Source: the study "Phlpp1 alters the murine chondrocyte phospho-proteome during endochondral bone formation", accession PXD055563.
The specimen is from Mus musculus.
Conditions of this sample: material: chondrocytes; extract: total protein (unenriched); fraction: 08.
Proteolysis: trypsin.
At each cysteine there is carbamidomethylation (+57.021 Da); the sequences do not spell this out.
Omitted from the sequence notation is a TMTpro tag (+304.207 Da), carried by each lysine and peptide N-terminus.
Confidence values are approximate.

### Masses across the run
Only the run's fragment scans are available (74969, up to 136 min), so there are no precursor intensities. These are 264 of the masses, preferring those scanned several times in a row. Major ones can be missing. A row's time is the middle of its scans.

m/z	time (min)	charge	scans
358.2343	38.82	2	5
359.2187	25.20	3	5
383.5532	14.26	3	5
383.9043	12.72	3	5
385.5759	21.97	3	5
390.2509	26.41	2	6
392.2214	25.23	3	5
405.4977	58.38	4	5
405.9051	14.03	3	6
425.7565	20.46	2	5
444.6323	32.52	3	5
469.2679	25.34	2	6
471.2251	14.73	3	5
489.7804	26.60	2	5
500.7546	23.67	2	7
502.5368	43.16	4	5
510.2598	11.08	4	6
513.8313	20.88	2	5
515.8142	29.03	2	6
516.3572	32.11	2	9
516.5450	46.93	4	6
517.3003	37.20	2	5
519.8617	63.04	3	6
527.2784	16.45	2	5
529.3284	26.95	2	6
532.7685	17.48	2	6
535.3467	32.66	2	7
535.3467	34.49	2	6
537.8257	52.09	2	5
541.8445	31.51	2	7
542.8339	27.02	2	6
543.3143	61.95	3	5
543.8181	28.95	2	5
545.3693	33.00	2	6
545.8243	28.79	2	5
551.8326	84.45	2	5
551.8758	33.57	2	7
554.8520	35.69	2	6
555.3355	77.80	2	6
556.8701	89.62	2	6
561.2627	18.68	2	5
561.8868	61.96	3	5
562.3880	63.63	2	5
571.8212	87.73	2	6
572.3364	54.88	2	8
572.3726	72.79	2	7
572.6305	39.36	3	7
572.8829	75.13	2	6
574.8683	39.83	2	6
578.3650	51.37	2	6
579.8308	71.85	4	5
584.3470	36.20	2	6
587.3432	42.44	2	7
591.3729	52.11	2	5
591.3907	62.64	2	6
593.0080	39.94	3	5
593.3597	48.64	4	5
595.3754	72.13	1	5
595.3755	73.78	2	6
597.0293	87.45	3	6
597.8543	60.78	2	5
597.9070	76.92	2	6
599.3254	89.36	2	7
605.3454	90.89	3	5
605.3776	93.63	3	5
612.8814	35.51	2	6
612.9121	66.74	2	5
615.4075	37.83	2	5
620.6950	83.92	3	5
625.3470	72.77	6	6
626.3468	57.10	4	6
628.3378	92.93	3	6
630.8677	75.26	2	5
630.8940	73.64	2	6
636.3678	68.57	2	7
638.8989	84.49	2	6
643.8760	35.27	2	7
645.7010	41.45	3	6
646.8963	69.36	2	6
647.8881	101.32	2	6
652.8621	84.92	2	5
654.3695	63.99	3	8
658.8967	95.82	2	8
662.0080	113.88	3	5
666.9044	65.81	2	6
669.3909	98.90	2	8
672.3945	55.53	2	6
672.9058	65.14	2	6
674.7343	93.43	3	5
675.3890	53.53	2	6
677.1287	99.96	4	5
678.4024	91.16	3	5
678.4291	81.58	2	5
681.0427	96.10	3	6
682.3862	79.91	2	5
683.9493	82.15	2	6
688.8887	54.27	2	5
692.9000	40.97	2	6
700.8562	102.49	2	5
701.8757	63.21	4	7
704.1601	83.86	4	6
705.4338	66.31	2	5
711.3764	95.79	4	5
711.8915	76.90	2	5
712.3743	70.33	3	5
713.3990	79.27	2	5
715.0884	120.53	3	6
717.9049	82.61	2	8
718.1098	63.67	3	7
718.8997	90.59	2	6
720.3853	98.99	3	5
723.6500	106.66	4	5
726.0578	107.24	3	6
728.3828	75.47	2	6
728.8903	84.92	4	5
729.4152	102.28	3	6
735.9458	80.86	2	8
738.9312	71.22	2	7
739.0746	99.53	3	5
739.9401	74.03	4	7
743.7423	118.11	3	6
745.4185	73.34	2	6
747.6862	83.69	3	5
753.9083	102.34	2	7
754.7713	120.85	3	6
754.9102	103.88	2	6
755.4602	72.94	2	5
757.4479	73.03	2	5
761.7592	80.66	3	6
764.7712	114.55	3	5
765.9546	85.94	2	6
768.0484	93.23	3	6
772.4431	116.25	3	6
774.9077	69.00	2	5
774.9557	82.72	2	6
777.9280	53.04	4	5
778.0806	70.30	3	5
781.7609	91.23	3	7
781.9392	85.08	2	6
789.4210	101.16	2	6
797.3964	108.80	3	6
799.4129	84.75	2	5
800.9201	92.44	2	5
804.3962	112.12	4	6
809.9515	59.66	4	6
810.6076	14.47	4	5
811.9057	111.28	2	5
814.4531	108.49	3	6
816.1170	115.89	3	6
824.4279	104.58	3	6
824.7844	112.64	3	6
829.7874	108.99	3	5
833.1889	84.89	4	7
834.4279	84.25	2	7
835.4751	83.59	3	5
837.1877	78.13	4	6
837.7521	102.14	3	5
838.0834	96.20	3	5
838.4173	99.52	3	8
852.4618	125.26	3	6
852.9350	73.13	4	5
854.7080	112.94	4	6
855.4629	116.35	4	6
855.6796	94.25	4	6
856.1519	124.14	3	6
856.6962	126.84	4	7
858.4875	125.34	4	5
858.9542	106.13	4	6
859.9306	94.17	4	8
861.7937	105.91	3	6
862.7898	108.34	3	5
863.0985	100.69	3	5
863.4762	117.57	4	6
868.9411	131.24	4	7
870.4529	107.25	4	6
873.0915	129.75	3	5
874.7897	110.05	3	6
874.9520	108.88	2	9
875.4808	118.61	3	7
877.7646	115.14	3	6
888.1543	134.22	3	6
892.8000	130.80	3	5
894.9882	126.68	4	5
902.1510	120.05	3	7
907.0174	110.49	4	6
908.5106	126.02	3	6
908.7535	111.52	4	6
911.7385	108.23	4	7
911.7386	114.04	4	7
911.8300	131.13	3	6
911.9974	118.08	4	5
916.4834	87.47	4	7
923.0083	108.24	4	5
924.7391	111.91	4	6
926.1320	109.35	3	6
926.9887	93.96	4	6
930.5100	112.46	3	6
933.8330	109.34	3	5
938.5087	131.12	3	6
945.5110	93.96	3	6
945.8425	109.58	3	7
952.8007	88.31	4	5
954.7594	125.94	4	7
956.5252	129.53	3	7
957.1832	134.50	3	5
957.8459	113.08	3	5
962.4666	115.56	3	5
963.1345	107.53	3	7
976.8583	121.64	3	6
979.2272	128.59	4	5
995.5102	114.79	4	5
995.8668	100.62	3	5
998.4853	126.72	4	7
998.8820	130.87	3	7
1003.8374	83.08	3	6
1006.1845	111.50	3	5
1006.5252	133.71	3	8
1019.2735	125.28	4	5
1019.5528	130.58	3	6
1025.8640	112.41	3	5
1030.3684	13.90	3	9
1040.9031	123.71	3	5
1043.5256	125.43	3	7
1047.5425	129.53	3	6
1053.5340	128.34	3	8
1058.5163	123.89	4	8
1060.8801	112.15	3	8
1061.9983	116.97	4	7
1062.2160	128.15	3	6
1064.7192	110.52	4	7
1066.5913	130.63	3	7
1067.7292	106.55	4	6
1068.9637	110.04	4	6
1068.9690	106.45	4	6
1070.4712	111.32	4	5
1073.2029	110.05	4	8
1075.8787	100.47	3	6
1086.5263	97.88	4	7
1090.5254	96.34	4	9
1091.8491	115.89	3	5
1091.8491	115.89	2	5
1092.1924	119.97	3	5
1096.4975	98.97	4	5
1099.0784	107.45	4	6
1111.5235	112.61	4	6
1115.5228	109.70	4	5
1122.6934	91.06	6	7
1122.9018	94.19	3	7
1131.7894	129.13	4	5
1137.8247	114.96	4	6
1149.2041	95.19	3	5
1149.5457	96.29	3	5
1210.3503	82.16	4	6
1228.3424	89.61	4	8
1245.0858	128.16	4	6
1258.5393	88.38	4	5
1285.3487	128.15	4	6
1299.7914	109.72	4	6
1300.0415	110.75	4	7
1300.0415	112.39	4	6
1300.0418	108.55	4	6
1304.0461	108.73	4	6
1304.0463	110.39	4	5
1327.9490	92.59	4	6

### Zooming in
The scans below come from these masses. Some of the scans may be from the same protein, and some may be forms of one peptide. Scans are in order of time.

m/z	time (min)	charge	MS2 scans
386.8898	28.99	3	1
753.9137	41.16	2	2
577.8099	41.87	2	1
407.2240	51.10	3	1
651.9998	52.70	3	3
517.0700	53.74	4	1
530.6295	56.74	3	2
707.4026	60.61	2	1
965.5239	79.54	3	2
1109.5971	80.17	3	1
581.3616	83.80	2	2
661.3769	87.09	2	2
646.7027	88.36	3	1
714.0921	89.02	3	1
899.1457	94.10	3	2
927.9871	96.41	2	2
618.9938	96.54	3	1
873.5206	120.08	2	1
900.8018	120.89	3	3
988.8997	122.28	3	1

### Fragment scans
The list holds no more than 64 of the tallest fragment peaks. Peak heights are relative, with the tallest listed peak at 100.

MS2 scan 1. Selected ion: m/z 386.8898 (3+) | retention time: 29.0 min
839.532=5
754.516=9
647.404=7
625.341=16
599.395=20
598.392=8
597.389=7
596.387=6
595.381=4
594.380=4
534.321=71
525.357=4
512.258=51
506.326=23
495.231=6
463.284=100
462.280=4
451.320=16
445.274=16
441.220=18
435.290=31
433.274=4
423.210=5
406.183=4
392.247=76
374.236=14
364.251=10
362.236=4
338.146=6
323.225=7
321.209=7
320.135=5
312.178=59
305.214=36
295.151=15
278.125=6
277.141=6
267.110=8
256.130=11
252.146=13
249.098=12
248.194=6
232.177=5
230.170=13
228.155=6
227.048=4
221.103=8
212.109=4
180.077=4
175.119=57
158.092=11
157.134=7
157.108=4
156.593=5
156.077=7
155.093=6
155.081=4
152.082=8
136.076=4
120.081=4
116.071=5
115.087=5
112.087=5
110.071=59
Peaks accounted for:
m/z 463.284: b2
m/z 392.247: b1
m/z 534.321: b3
m/z 110.071: immonium H
m/z 312.178: y2
m/z 175.119: y1
m/z 512.258: y4
m/z 305.214: tag ion
m/z 435.290: a2
m/z 506.326: a3
m/z 441.220: y3
m/z 625.341: y5
m/z 445.274: b2-18
m/z 295.151: y2-17
m/z 249.098: int EH-18
m/z 158.092: y1-17
m/z 364.251: a1
m/z 267.110: int EH
m/z 647.404: b4
m/z 495.231: y4-17
m/z 338.146: int AEH
m/z 320.135: int AEH-18
m/z 423.210: y3-18
m/z 112.087: immonium R-17
m/z 156.593: y2(2+)
m/z 212.109: y3-18(2+)
m/z 157.108: y1-18
Peptide: SAALAEHR 99%

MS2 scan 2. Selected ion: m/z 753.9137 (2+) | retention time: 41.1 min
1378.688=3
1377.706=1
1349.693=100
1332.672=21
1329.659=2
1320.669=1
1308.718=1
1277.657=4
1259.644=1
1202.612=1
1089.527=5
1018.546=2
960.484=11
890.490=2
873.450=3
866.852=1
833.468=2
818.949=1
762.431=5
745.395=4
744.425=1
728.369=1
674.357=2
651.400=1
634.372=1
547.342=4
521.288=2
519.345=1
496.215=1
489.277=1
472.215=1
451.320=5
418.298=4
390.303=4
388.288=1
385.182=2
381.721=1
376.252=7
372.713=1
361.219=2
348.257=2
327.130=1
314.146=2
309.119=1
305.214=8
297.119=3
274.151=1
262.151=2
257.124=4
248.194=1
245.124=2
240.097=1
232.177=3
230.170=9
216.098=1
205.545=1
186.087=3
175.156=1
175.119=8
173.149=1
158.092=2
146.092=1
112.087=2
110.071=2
Peaks accounted for:
m/z 960.484: y9
m/z 305.214: tag ion
m/z 175.119: y1
m/z 1089.527: y10
m/z 762.431: b4
m/z 418.298: b1
m/z 547.342: b2
m/z 390.303: a1
m/z 257.124: int QAG
m/z 745.395: y7
m/z 873.450: y8
m/z 245.124: y2-17
m/z 674.357: y6
m/z 158.092: y1-17
m/z 890.490: b6
m/z 361.219: y3
m/z 1018.546: b7
m/z 112.087: immonium R-17
m/z 385.182: int QAGQ
m/z 314.146: int GQQ
m/z 833.468: b5
m/z 262.151: y2
m/z 744.425: b4-18
m/z 519.345: a2
m/z 634.372: b3
m/z 728.369: y7-17
m/z 489.277: y4
Peptide: LESQAGQQVSR 99%

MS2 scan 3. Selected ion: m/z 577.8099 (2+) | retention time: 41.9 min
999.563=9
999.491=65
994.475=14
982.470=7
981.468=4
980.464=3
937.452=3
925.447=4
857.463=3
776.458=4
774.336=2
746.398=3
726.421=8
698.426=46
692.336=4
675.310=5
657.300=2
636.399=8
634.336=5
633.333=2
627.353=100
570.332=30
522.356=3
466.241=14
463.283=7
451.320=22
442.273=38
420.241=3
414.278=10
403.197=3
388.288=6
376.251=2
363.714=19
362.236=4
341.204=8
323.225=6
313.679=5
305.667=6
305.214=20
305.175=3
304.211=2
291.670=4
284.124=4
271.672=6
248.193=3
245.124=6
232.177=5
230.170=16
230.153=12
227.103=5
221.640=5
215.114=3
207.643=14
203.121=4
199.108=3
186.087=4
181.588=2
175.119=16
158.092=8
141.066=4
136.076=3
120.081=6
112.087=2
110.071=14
Peaks accounted for:
m/z 305.214: tag ion
m/z 175.119: y1
m/z 466.241: y4
m/z 158.092: y1-17
m/z 463.283: b2
m/z 120.081: immonium F
m/z 245.124: y2-17
m/z 675.310: y6-17
m/z 692.336: y6
m/z 362.236: b1
m/z 746.398: b5
m/z 112.087: immonium R-17
Peptide: GTPEGFSR 90%

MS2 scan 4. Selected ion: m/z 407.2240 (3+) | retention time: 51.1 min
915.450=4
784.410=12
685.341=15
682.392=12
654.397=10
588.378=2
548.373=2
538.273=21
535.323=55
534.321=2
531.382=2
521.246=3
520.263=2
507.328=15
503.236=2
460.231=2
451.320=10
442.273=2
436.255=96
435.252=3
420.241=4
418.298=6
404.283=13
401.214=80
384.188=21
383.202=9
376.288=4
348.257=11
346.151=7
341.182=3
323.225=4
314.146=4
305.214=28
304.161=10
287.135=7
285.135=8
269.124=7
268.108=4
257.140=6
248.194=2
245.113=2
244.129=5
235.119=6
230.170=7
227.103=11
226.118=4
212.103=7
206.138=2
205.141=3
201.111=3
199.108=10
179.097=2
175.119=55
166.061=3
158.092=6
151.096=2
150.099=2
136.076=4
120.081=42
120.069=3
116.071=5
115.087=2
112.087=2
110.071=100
Peaks accounted for:
m/z 110.071: immonium H
m/z 436.255: b1
m/z 401.214: y3
m/z 535.323: b2
m/z 175.119: y1
m/z 120.081: immonium F
m/z 305.214: tag ion
m/z 538.273: y4
m/z 384.188: y3-17
m/z 507.328: a2
m/z 685.341: y5
m/z 784.410: y6
m/z 682.392: b3
m/z 227.103: int PE
m/z 199.108: int PE-28
m/z 654.397: a3
m/z 304.161: y2
m/z 383.202: y3-18
m/z 285.135: int FH
m/z 287.135: y2-17
m/z 235.119: int HP
m/z 158.092: y1-17
m/z 257.140: int FH-28
m/z 521.246: y4-17
m/z 201.111: y3(2+)
m/z 112.087: immonium R-17
m/z 520.263: y4-18
Peptide: MVFHPER 99%

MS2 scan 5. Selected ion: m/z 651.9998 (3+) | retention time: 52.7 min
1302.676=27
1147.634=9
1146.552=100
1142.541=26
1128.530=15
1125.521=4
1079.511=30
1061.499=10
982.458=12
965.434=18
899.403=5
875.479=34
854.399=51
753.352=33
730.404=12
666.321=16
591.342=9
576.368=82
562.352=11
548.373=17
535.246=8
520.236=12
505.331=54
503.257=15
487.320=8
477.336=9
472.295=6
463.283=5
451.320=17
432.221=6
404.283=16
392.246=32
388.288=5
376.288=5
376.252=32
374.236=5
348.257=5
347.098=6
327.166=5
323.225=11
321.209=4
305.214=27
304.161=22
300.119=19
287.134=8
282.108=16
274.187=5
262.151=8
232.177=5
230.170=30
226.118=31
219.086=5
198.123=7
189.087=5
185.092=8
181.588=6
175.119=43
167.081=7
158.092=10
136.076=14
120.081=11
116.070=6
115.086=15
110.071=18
Peaks accounted for:
m/z 576.368: b3
m/z 505.331: b2
m/z 854.399: y7
m/z 175.119: y1
m/z 875.479: b6
m/z 753.352: y6
m/z 392.246: b1
m/z 226.118: int PQ
m/z 1079.511: y9
m/z 305.214: tag ion
m/z 304.161: y2
m/z 300.119: int PSD
m/z 965.434: y8-17
m/z 548.373: a3
m/z 282.108: int PSD-18
m/z 666.321: y5
m/z 503.257: y4
m/z 136.076: immonium Y
m/z 982.458: y8
m/z 158.092: y1-17
m/z 1061.499: y9-18
m/z 477.336: a2
m/z 185.092: int PS
m/z 287.134: y2-17
m/z 487.320: b2-18
m/z 198.123: int PQ-28
m/z 167.081: int PS-18
m/z 432.221: y3
m/z 189.087: int TS
m/z 327.166: int PQT
Peptide: SLAPSDPQTSYAQER 99%

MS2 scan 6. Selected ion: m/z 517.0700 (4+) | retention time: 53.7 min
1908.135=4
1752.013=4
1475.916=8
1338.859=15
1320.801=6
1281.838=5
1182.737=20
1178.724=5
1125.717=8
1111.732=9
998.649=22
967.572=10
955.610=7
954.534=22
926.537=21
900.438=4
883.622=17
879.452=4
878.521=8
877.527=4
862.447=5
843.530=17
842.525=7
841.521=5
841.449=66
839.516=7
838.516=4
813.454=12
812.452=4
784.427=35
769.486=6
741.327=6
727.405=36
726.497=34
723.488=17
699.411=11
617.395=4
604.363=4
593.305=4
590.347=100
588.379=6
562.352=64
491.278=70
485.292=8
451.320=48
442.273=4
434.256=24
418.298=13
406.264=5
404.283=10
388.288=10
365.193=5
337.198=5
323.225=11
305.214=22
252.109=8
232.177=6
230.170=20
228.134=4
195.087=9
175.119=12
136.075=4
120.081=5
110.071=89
Peaks accounted for:
m/z 590.347: b3
m/z 110.071: immonium H
m/z 491.278: b2
m/z 841.449: b6
m/z 562.352: a3
m/z 451.320: y1
m/z 727.405: b4
m/z 784.427: b5
m/z 434.256: b1
m/z 998.649: y3
m/z 954.534: b7
m/z 305.214: tag ion
m/z 926.537: a7
m/z 883.622: y2
m/z 1338.859: y7
m/z 813.454: a6
m/z 699.411: a4
m/z 1111.732: y4
m/z 195.087: int HG
m/z 1475.916: y8
m/z 252.109: int HGG
m/z 365.193: int HGGL
m/z 1281.838: y6
m/z 406.264: a1
m/z 228.134: int GGL
Peptide: EGVHGGLIN[Deamidated]KK 99%

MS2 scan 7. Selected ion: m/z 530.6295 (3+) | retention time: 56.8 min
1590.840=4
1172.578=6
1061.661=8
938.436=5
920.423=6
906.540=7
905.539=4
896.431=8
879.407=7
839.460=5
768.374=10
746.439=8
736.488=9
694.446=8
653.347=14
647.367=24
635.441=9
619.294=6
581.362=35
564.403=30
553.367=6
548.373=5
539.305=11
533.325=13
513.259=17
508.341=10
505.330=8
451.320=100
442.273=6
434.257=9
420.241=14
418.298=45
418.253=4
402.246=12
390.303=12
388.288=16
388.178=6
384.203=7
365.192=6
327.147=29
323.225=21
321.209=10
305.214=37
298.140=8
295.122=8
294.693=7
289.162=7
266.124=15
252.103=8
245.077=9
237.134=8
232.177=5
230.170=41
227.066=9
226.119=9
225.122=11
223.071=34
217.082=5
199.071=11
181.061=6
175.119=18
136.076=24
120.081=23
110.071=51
Peaks accounted for:
m/z 110.071: immonium H
m/z 418.298: b1
m/z 305.214: tag ion
m/z 581.362: b2
m/z 136.076: immonium Y
m/z 175.119: y1
m/z 653.347: y5
m/z 390.303: a1
m/z 402.246: y3
m/z 539.305: y4
m/z 768.374: y6
m/z 896.431: y7
m/z 694.446: b3
m/z 289.162: y2
m/z 879.407: y7-17
m/z 365.192: int NHI
m/z 553.367: a2
m/z 1172.578: y9
Peptide: LYLQDNHINR 99%

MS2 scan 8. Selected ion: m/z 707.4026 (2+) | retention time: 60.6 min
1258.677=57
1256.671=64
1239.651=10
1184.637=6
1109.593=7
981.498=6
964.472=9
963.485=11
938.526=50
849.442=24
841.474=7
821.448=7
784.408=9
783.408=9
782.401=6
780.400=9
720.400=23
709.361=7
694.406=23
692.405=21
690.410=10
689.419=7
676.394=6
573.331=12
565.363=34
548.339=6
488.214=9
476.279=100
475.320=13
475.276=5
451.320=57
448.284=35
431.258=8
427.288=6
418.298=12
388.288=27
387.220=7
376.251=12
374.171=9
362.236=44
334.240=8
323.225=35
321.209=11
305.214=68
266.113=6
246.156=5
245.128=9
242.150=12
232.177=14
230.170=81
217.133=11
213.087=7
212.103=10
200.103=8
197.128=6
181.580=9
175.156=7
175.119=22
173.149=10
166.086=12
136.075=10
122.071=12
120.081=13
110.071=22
Peaks accounted for:
m/z 476.279: b2
m/z 305.214: tag ion
m/z 451.320: y1
m/z 938.526: y5
m/z 362.236: b1
m/z 448.284: a2
m/z 565.363: y2
m/z 849.442: b5
m/z 694.406: y3
m/z 720.400: b4
m/z 692.405: a4
m/z 120.081: immonium F
m/z 573.331: b3
m/z 963.485: b6
m/z 488.214: int NPFE
m/z 374.171: int PFE
m/z 334.240: a1
m/z 841.474: y4
m/z 821.448: a5
m/z 676.394: y3-18
m/z 548.339: y2-17
Peptide: GNPFENK 99%

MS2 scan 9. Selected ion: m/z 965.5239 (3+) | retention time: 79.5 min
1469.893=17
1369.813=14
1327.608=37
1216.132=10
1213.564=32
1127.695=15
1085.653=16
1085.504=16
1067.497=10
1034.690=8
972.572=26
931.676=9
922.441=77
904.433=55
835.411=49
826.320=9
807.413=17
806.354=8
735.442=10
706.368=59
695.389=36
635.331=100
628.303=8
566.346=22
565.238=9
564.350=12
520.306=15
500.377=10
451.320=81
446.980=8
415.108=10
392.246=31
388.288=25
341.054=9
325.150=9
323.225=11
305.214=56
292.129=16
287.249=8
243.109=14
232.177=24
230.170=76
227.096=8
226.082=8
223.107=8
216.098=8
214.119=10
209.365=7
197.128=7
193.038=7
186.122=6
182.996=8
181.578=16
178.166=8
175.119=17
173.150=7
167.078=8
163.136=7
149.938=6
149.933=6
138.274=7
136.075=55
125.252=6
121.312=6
Peaks accounted for:
m/z 635.331: b3
m/z 451.320: y1
m/z 922.441: b6
m/z 706.368: b4
m/z 305.214: tag ion
m/z 904.433: b6-18
m/z 136.075: immonium Y
m/z 835.411: b5
m/z 1327.608: b9
m/z 695.389: y3
m/z 1213.564: b8
m/z 392.246: b1
m/z 566.346: y2
m/z 807.413: a5
m/z 1085.504: b7
m/z 292.129: int YQ
m/z 1127.695: y4
m/z 520.306: b2
m/z 243.109: int QN
m/z 1369.813: y6
m/z 564.350: y4(2+)
m/z 214.119: int NV
m/z 1067.497: b7-18
m/z 186.122: int NV-28
Peptide: SQDAESYQNVVELKEDK 99%

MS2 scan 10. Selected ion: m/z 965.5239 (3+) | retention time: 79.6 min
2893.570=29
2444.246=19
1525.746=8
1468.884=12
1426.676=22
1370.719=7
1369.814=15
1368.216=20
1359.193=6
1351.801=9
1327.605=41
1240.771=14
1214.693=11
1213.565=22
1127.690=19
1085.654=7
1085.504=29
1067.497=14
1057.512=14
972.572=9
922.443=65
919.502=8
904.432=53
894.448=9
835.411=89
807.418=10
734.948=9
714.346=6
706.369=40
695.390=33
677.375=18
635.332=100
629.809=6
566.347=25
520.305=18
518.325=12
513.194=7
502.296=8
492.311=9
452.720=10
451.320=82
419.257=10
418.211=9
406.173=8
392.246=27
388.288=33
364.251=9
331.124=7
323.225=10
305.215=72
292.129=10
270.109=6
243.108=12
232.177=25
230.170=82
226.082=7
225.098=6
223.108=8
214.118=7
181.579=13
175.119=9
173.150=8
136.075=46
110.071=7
The same precursor as scan 9 and at about the same time. The peaks in common include that scan's b7, b8, b9, y1, y2, y3, y4 and y6.
Peaks accounted for:
m/z 635.332: b3
m/z 835.411: b5
m/z 451.320: y1
m/z 305.215: tag ion
m/z 922.443: b6
m/z 904.432: b6-18
m/z 136.075: immonium Y
m/z 1327.605: b9
m/z 706.369: b4
m/z 695.390: y3
m/z 1085.504: b7
m/z 392.246: b1
m/z 566.347: y2
m/z 1426.676: b10
m/z 1213.565: b8
m/z 1127.690: y4
m/z 2444.246: b16
m/z 520.305: b2
m/z 677.375: y3-18
m/z 1369.814: y6
m/z 1057.512: a7
m/z 1067.497: b7-18
m/z 1240.771: y5
m/z 243.108: int QN
m/z 1468.884: y7
m/z 807.418: a5
m/z 292.129: int YQ
m/z 364.251: a1
m/z 894.448: a6
m/z 734.948: y7(2+)
m/z 1351.801: y6-18
m/z 492.311: a2
m/z 502.296: b2-18
m/z 406.173: int YQN
m/z 1525.746: b11
m/z 214.118: int NV
Peptide: SQDAESYQNVVELKEDK 99%

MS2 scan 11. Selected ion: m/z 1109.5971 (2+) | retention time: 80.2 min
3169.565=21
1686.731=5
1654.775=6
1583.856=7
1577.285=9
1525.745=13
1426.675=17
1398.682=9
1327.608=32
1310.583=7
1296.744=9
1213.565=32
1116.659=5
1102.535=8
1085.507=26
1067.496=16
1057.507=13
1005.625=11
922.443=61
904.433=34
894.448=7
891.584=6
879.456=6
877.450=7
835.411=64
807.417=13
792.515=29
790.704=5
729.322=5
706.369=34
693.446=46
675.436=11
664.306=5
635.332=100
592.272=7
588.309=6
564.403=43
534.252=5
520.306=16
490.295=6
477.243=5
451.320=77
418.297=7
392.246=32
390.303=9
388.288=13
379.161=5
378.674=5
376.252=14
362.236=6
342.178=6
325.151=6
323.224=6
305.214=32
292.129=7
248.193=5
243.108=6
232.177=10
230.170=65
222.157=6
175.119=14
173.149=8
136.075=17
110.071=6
Against scan 9, the neutral mass is about 676.37 Da lighter. Recurring here: scan 9's b3, b4, b5, b6, b7, b8, b9 and y1. Moved by the same mass: scan 9's y6 to 693.446 (y3 here).
Peaks accounted for:
m/z 635.332: b3
m/z 451.320: y1
m/z 835.411: b5
m/z 922.443: b6
m/z 693.446: y3
m/z 564.403: y2
m/z 706.369: b4
m/z 904.433: b6-18
m/z 392.246: b1
m/z 1327.608: b9
m/z 305.214: tag ion
m/z 1213.565: b8
m/z 792.515: y4
m/z 1085.507: b7
m/z 136.075: immonium Y
m/z 1426.675: b10
m/z 1067.496: b7-18
m/z 520.306: b2
m/z 1057.507: a7
m/z 1525.745: b11
m/z 807.417: a5
m/z 1005.625: y6
m/z 675.436: y3-18
m/z 1296.744: y8
m/z 1398.682: a10
m/z 292.129: int YQ
m/z 1310.583: b9-17
m/z 894.448: a6
m/z 1583.856: y11
m/z 891.584: y5
m/z 1654.775: b12
m/z 342.178: int QNV
m/z 243.108: int QN
m/z 379.161: int SYQ
m/z 1116.659: y7-17
Peptide: SQDAESYQNVVELK 99%

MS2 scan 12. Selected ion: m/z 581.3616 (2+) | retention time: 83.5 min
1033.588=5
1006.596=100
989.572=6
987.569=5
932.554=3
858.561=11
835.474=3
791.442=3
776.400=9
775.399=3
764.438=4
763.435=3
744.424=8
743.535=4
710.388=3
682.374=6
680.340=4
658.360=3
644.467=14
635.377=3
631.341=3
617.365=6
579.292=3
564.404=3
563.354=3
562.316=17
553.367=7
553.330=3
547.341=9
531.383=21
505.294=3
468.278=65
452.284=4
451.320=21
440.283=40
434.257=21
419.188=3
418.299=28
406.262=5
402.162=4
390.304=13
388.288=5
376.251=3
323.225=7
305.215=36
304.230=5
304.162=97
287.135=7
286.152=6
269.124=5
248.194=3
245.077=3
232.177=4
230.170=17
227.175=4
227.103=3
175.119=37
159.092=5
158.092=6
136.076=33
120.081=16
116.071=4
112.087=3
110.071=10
Peaks accounted for:
m/z 304.162: y2
m/z 175.119: y1
m/z 305.215: tag ion
m/z 418.299: b1
m/z 531.383: b2
m/z 644.467: b3
m/z 390.304: a1
m/z 858.561: b5
m/z 744.424: y6
m/z 287.135: y2-17
m/z 158.092: y1-17
m/z 286.152: y2-18
m/z 402.162: y3-17
m/z 743.535: b4
m/z 419.188: y3
m/z 112.087: immonium R-17
m/z 631.341: y5
Peptide: ILLVDER 99%

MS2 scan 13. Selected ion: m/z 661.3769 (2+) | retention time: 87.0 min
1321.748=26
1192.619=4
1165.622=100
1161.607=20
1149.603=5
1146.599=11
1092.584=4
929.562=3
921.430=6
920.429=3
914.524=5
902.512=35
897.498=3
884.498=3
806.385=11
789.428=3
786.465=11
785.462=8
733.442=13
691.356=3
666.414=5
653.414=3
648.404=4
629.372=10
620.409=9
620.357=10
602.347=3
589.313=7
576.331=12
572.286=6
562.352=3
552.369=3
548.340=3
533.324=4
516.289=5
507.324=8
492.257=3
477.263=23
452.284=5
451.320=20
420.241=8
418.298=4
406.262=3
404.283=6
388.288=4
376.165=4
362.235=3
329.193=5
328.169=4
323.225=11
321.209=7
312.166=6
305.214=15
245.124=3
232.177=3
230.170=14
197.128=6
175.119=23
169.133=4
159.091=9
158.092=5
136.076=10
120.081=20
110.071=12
Peaks accounted for:
m/z 902.512: y8
m/z 1321.748: parent
m/z 175.119: y1
m/z 305.214: tag ion
m/z 733.442: b4
m/z 620.357: b3
m/z 420.241: b1
m/z 589.313: y5
m/z 572.286: y5-17
m/z 158.092: y1-17
m/z 328.169: int PVM
m/z 376.165: y3-17
m/z 533.324: b2
m/z 602.347: b3-18
m/z 789.428: y7
m/z 245.124: y2-17
m/z 884.498: y8-18
m/z 929.562: b6
m/z 492.257: y4
Peptide: DLSLPVMSR 99%

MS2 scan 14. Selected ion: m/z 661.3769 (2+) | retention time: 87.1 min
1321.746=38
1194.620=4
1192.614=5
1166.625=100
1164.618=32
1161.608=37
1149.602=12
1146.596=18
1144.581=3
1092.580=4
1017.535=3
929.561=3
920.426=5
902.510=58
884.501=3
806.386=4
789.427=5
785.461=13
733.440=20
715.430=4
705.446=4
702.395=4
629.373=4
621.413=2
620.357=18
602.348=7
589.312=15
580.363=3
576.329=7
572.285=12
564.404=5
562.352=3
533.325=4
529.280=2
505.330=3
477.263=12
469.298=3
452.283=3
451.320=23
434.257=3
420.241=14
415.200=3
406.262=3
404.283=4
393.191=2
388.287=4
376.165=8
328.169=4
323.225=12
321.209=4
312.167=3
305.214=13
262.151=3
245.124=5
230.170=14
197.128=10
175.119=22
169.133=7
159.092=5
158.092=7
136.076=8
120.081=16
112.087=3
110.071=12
Same precursor as scan 13 and at about the same time. Recurring here: scan 13's b2, b3, b4, b6, y1, y5, y7 and y8.
Peaks accounted for:
m/z 902.510: y8
m/z 1321.746: parent
m/z 175.119: y1
m/z 733.440: b4
m/z 620.357: b3
m/z 589.312: y5
m/z 420.241: b1
m/z 305.214: tag ion
m/z 572.285: y5-17
m/z 376.165: y3-17
m/z 602.348: b3-18
m/z 158.092: y1-17
m/z 789.427: y7
m/z 245.124: y2-17
m/z 705.446: a4
m/z 533.325: b2
m/z 328.169: int PVM
m/z 715.430: b4-18
m/z 702.395: y6
m/z 884.501: y8-18
m/z 505.330: a2
m/z 415.200: int PVMS
m/z 929.561: b6
m/z 112.087: immonium R-17
m/z 262.151: y2
m/z 393.191: y3
Peptide: DLSLPVMSR 99%

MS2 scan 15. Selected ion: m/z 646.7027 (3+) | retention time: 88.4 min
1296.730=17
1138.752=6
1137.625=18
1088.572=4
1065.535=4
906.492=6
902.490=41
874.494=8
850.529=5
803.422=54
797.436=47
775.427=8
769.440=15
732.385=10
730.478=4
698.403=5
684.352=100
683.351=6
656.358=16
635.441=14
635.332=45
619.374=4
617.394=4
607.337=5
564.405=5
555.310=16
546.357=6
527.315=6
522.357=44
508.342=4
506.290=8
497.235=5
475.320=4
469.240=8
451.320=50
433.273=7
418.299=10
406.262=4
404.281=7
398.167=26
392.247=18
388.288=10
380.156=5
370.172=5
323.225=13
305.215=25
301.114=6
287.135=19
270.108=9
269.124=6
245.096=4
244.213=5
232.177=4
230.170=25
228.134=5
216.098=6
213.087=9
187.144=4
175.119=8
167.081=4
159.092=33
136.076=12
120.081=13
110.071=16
Peaks accounted for: none
Peptide: no peptide assigned

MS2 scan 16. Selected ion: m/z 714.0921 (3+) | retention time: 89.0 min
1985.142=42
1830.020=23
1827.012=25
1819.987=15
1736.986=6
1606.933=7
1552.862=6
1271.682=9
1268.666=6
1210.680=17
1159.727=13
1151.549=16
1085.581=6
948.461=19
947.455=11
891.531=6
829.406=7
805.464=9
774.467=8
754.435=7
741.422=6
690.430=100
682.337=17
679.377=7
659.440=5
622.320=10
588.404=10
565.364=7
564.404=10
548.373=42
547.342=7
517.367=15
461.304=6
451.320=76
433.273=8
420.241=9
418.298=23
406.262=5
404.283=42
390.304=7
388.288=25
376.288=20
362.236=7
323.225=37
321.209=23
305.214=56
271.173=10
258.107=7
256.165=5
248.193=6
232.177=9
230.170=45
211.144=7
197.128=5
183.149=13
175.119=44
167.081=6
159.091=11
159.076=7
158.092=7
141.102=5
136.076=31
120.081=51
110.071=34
Peaks accounted for:
m/z 690.430: y6
m/z 305.214: tag ion
m/z 120.081: immonium F
m/z 175.119: y1
m/z 404.283: b1
m/z 376.288: a1
m/z 517.367: b2
m/z 588.404: b3
m/z 271.173: y2-17
m/z 805.464: y7
m/z 774.467: b5
m/z 1606.933: b10
m/z 754.435: b9(2+)
m/z 158.092: y1-17
m/z 258.107: int AAD
m/z 1736.986: y13
m/z 741.422: y10(2+)
m/z 1552.862: y11
m/z 256.165: int IAA
m/z 659.440: b4
Peptide: VIAADEKDGVVFIR 99%

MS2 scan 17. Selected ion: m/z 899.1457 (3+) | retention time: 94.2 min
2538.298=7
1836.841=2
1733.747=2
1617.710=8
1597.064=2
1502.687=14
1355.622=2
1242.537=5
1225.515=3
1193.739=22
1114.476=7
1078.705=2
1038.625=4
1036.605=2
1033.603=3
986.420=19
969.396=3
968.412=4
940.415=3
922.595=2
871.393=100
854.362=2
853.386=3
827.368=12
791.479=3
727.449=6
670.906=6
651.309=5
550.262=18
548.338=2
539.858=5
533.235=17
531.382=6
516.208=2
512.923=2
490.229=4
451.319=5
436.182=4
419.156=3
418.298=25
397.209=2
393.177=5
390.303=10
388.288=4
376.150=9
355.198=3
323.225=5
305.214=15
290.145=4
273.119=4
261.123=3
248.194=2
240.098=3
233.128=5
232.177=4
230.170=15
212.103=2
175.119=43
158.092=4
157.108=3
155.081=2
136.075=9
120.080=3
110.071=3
Peaks accounted for:
m/z 871.393: y7
m/z 175.119: y1
m/z 418.298: b1
m/z 1193.739: b5
m/z 986.420: y8
m/z 550.262: y4
m/z 533.235: y4-17
m/z 305.214: tag ion
m/z 1502.687: y12
m/z 390.303: a1
m/z 376.150: int PYD
m/z 136.075: immonium Y
m/z 1617.710: y13
m/z 1114.476: y9
m/z 531.382: b2
m/z 670.906: b6(2+)
m/z 727.449: b7(2+)
m/z 651.309: y5
m/z 233.128: int PY-28
m/z 1242.537: y10
m/z 539.858: b4(2+)
m/z 158.092: y1-17
m/z 290.145: y2
m/z 436.182: y3-17
m/z 273.119: y2-17
m/z 968.412: y8-18
m/z 853.386: y7-18
m/z 969.396: y8-17
m/z 261.123: int PY
m/z 791.479: b8(2+)
m/z 120.080: immonium F
m/z 1225.515: y10-17
m/z 157.108: y1-18
m/z 1078.705: b4
m/z 1355.622: y11
m/z 854.362: y7-17
m/z 548.338: int KD
Peptide: LIKDDFLQQN[Deamidated]GYTPYDR 99%

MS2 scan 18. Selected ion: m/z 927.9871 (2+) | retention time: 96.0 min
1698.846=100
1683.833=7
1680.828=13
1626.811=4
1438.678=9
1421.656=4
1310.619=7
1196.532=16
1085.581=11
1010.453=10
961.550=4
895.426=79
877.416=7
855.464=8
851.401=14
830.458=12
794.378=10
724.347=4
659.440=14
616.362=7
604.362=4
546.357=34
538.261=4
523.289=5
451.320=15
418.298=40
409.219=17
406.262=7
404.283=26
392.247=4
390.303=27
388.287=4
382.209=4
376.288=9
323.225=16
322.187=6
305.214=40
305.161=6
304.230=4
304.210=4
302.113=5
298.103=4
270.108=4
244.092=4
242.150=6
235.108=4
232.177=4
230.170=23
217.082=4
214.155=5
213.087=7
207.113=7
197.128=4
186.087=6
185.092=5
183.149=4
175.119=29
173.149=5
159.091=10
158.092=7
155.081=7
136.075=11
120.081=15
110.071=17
Peaks accounted for:
m/z 895.426: y8
m/z 418.298: b1
m/z 305.214: tag ion
m/z 546.357: b2
m/z 175.119: y1
m/z 390.303: a1
m/z 409.219: y3
m/z 1196.532: y10
m/z 120.081: immonium F
m/z 659.440: b3
m/z 794.378: y7
m/z 159.091: immonium W
m/z 1010.453: y9
m/z 158.092: y1-17
m/z 207.113: int SF-28
m/z 877.416: y8-18
m/z 186.087: int GQ
m/z 305.161: y2-17
m/z 322.187: y2
m/z 242.150: int QI
m/z 214.155: int QI-28
m/z 302.113: int WD
m/z 217.082: int DT
m/z 538.261: y4
m/z 235.108: int SF
Peptide: LQIWDTAGQESFR 99%

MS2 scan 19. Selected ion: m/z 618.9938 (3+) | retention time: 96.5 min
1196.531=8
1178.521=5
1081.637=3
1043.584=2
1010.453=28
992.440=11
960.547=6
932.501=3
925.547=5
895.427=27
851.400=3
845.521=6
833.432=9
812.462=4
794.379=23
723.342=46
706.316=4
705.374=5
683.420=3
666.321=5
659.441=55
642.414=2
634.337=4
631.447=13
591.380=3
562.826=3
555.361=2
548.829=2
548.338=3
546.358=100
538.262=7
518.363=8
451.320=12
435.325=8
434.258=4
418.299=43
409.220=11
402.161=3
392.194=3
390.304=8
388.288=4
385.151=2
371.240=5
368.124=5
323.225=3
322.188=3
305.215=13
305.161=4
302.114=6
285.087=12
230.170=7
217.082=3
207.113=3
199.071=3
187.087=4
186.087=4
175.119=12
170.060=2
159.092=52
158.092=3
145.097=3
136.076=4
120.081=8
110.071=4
Same neutral mass as scan 18, in a different charge state. Shared peaks include that scan's y1, y2, y3, y4, y7, y8, y9 and y10.
Peaks accounted for:
m/z 546.358: b2
m/z 659.441: b3
m/z 159.092: immonium W
m/z 723.342: y6
m/z 418.299: b1
m/z 1010.453: y9
m/z 895.427: y8
m/z 794.379: y7
m/z 631.447: a3
m/z 305.215: tag ion
m/z 175.119: y1
m/z 409.220: y3
m/z 992.440: y9-18
m/z 518.363: a2
m/z 390.304: a1
m/z 1196.531: y10
m/z 120.081: immonium F
m/z 538.262: y4
m/z 960.547: b5
m/z 845.521: b4
m/z 302.114: int WD
m/z 666.321: y5
m/z 1178.521: y10-18
m/z 706.316: y6-17
m/z 186.087: int GQ
m/z 305.161: y2-17
m/z 199.071: int DT-18
m/z 322.188: y2
m/z 158.092: y1-17
m/z 402.161: int GQES
m/z 217.082: int DT
m/z 392.194: y3-17
m/z 642.414: b3-17
m/z 1043.584: b6-18
Peptide: LQIWDTAGQESFR 99%
Probably mixed in: EEAAAGVLEQAIPVR/3 at m/z 619.68, with y3 371.240, y5 555.361, b3 634.337, y6 683.420, b4 705.374, y7 812.462, b6 833.432, y8 925.547, b7 932.501, y10 1081.637

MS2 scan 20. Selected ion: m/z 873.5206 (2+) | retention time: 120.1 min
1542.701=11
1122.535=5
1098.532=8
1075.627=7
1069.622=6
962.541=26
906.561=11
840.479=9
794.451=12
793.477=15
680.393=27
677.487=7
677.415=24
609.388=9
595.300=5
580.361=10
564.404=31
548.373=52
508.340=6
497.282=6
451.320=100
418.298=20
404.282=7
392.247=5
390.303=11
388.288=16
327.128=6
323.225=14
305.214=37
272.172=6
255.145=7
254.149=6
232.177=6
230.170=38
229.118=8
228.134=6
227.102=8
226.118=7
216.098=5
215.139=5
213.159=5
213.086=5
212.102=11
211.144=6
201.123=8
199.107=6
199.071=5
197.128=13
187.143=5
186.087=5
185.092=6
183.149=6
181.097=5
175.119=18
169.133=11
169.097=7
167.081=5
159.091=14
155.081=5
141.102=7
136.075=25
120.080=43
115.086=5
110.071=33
Peaks accounted for:
m/z 451.320: y1
m/z 120.080: immonium F
m/z 305.214: tag ion
m/z 680.393: b3
m/z 136.075: immonium Y
m/z 677.415: y3
m/z 418.298: b1
m/z 793.477: b4
m/z 906.561: b5
m/z 390.303: a1
m/z 580.361: y2
m/z 840.479: y4
m/z 1069.622: b6
Peptide: LFDLLYPEK 99%

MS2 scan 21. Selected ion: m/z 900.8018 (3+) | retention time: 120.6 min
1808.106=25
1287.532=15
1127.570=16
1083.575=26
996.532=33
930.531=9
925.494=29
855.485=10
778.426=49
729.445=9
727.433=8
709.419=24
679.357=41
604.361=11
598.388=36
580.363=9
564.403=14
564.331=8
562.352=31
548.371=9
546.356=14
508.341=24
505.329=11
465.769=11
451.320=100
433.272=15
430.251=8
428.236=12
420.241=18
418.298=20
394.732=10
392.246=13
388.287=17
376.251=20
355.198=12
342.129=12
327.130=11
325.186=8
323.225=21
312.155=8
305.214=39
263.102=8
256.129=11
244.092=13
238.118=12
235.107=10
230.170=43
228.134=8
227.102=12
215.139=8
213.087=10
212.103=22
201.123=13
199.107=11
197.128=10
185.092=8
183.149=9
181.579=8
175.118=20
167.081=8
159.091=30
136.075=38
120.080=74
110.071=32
Peaks accounted for:
m/z 451.320: y1
m/z 120.080: immonium F
m/z 778.426: b5
m/z 679.357: b4
m/z 305.214: tag ion
m/z 598.388: y2
m/z 996.532: b7
m/z 925.494: b6
m/z 709.419: y3-18
m/z 376.251: b1
m/z 1127.570: b8
m/z 855.485: y4
m/z 727.433: y3
m/z 564.331: b3
Peptide: ATSN[Deamidated]VFAMFDQSQIQEFK 99%

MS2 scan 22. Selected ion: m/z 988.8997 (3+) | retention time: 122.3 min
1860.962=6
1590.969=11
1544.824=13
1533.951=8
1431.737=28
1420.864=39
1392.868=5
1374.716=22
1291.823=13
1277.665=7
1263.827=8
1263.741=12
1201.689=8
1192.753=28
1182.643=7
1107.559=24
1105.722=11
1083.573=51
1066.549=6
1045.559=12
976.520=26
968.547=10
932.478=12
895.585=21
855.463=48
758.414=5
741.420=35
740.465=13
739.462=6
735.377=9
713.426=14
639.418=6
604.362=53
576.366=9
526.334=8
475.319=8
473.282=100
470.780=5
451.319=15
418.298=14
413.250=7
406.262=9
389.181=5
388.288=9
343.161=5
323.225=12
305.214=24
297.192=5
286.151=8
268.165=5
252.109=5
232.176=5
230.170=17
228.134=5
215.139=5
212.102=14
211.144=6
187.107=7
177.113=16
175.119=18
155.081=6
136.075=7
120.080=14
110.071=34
Peaks accounted for:
m/z 473.282: y4
m/z 1420.864: b8
m/z 1192.753: b6
m/z 1431.737: y14
m/z 976.520: y9
m/z 1107.559: y10
m/z 305.214: tag ion
m/z 1374.716: y13
m/z 895.585: b3
m/z 175.119: y1
m/z 120.080: immonium F
m/z 212.102: int GPG
m/z 1291.823: b7
m/z 1544.824: y15
m/z 1105.722: b5
m/z 1590.969: b10
m/z 735.377: y6
m/z 406.262: b1
m/z 1263.827: a7
m/z 1533.951: b9
m/z 286.151: y2-17
m/z 187.107: int SV
m/z 1277.665: y12
m/z 211.144: int PL
m/z 155.081: int GP
m/z 268.165: int LGP
m/z 1392.868: a8
Peptide: TGKPLSVELGPGIMGAIFDGIQR 99%

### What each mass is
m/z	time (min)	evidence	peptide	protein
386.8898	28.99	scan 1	SAALAEHR	Peg3
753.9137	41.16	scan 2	LESQAGQQVSR	Tsc2
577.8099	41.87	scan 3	GTPEGFSR	Tsc2
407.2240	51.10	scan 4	MVFHPER	Peg3
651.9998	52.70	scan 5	SLAPSDPQTSYAQER	Peg3
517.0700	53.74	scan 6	EGVHGGLIN[Deamidated]KK	Pfn1
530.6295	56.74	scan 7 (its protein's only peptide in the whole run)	LYLQDNHINR	Flrt3 (rests on one peptide)
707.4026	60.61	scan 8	GNPFENK	Peg3
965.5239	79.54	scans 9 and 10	SQDAESYQNVVELKEDK	Peg3
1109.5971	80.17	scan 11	SQDAESYQNVVELK	Peg3
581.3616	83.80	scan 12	ILLVDER	Cnot1
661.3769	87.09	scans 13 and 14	DLSLPVMSR	Peg3
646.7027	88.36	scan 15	unlabelled	-
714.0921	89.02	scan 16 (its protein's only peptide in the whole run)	VIAADEKDGVVFIR	Dse (rests on one peptide)
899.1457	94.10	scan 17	LIKDDFLQQN[Deamidated]GYTPYDR	Atp6v1a
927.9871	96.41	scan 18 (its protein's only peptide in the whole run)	LQIWDTAGQESFR	Rab2a (or a close relative) (rests on one peptide)
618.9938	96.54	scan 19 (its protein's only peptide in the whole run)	LQIWDTAGQESFR	Rab2a (or a close relative) (rests on one peptide)
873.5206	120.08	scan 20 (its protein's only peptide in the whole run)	LFDLLYPEK	Med23 (rests on one peptide)
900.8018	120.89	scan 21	ATSN[Deamidated]VFAMFDQSQIQEFK	Myl12b (or a close relative)
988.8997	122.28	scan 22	TGKPLSVELGPGIMGAIFDGIQR	Atp6v1a

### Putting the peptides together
- Scans 1, 4, 5, 8, 9, 10, 11, 13 and 14: 7 peptides of Paternally-expressed gene 3 protein (Peg3, Q3URU2). These scans cover residues 69-77, 97-113, 390-397, 545-551, 890-904 and 1336-1342 of its 1571 residues.
- Scans 2 and 3: 2 peptides of Tuberin (Tsc2, Q61037). These scans cover residues 752-759 and 1112-1122 of its 1814 residues.
- Scans 17 and 22: 2 peptides of V-type proton ATPase catalytic subunit A (Atp6v1a, P50516). These scans cover residues 82-104 and 514-530 of its 617 residues.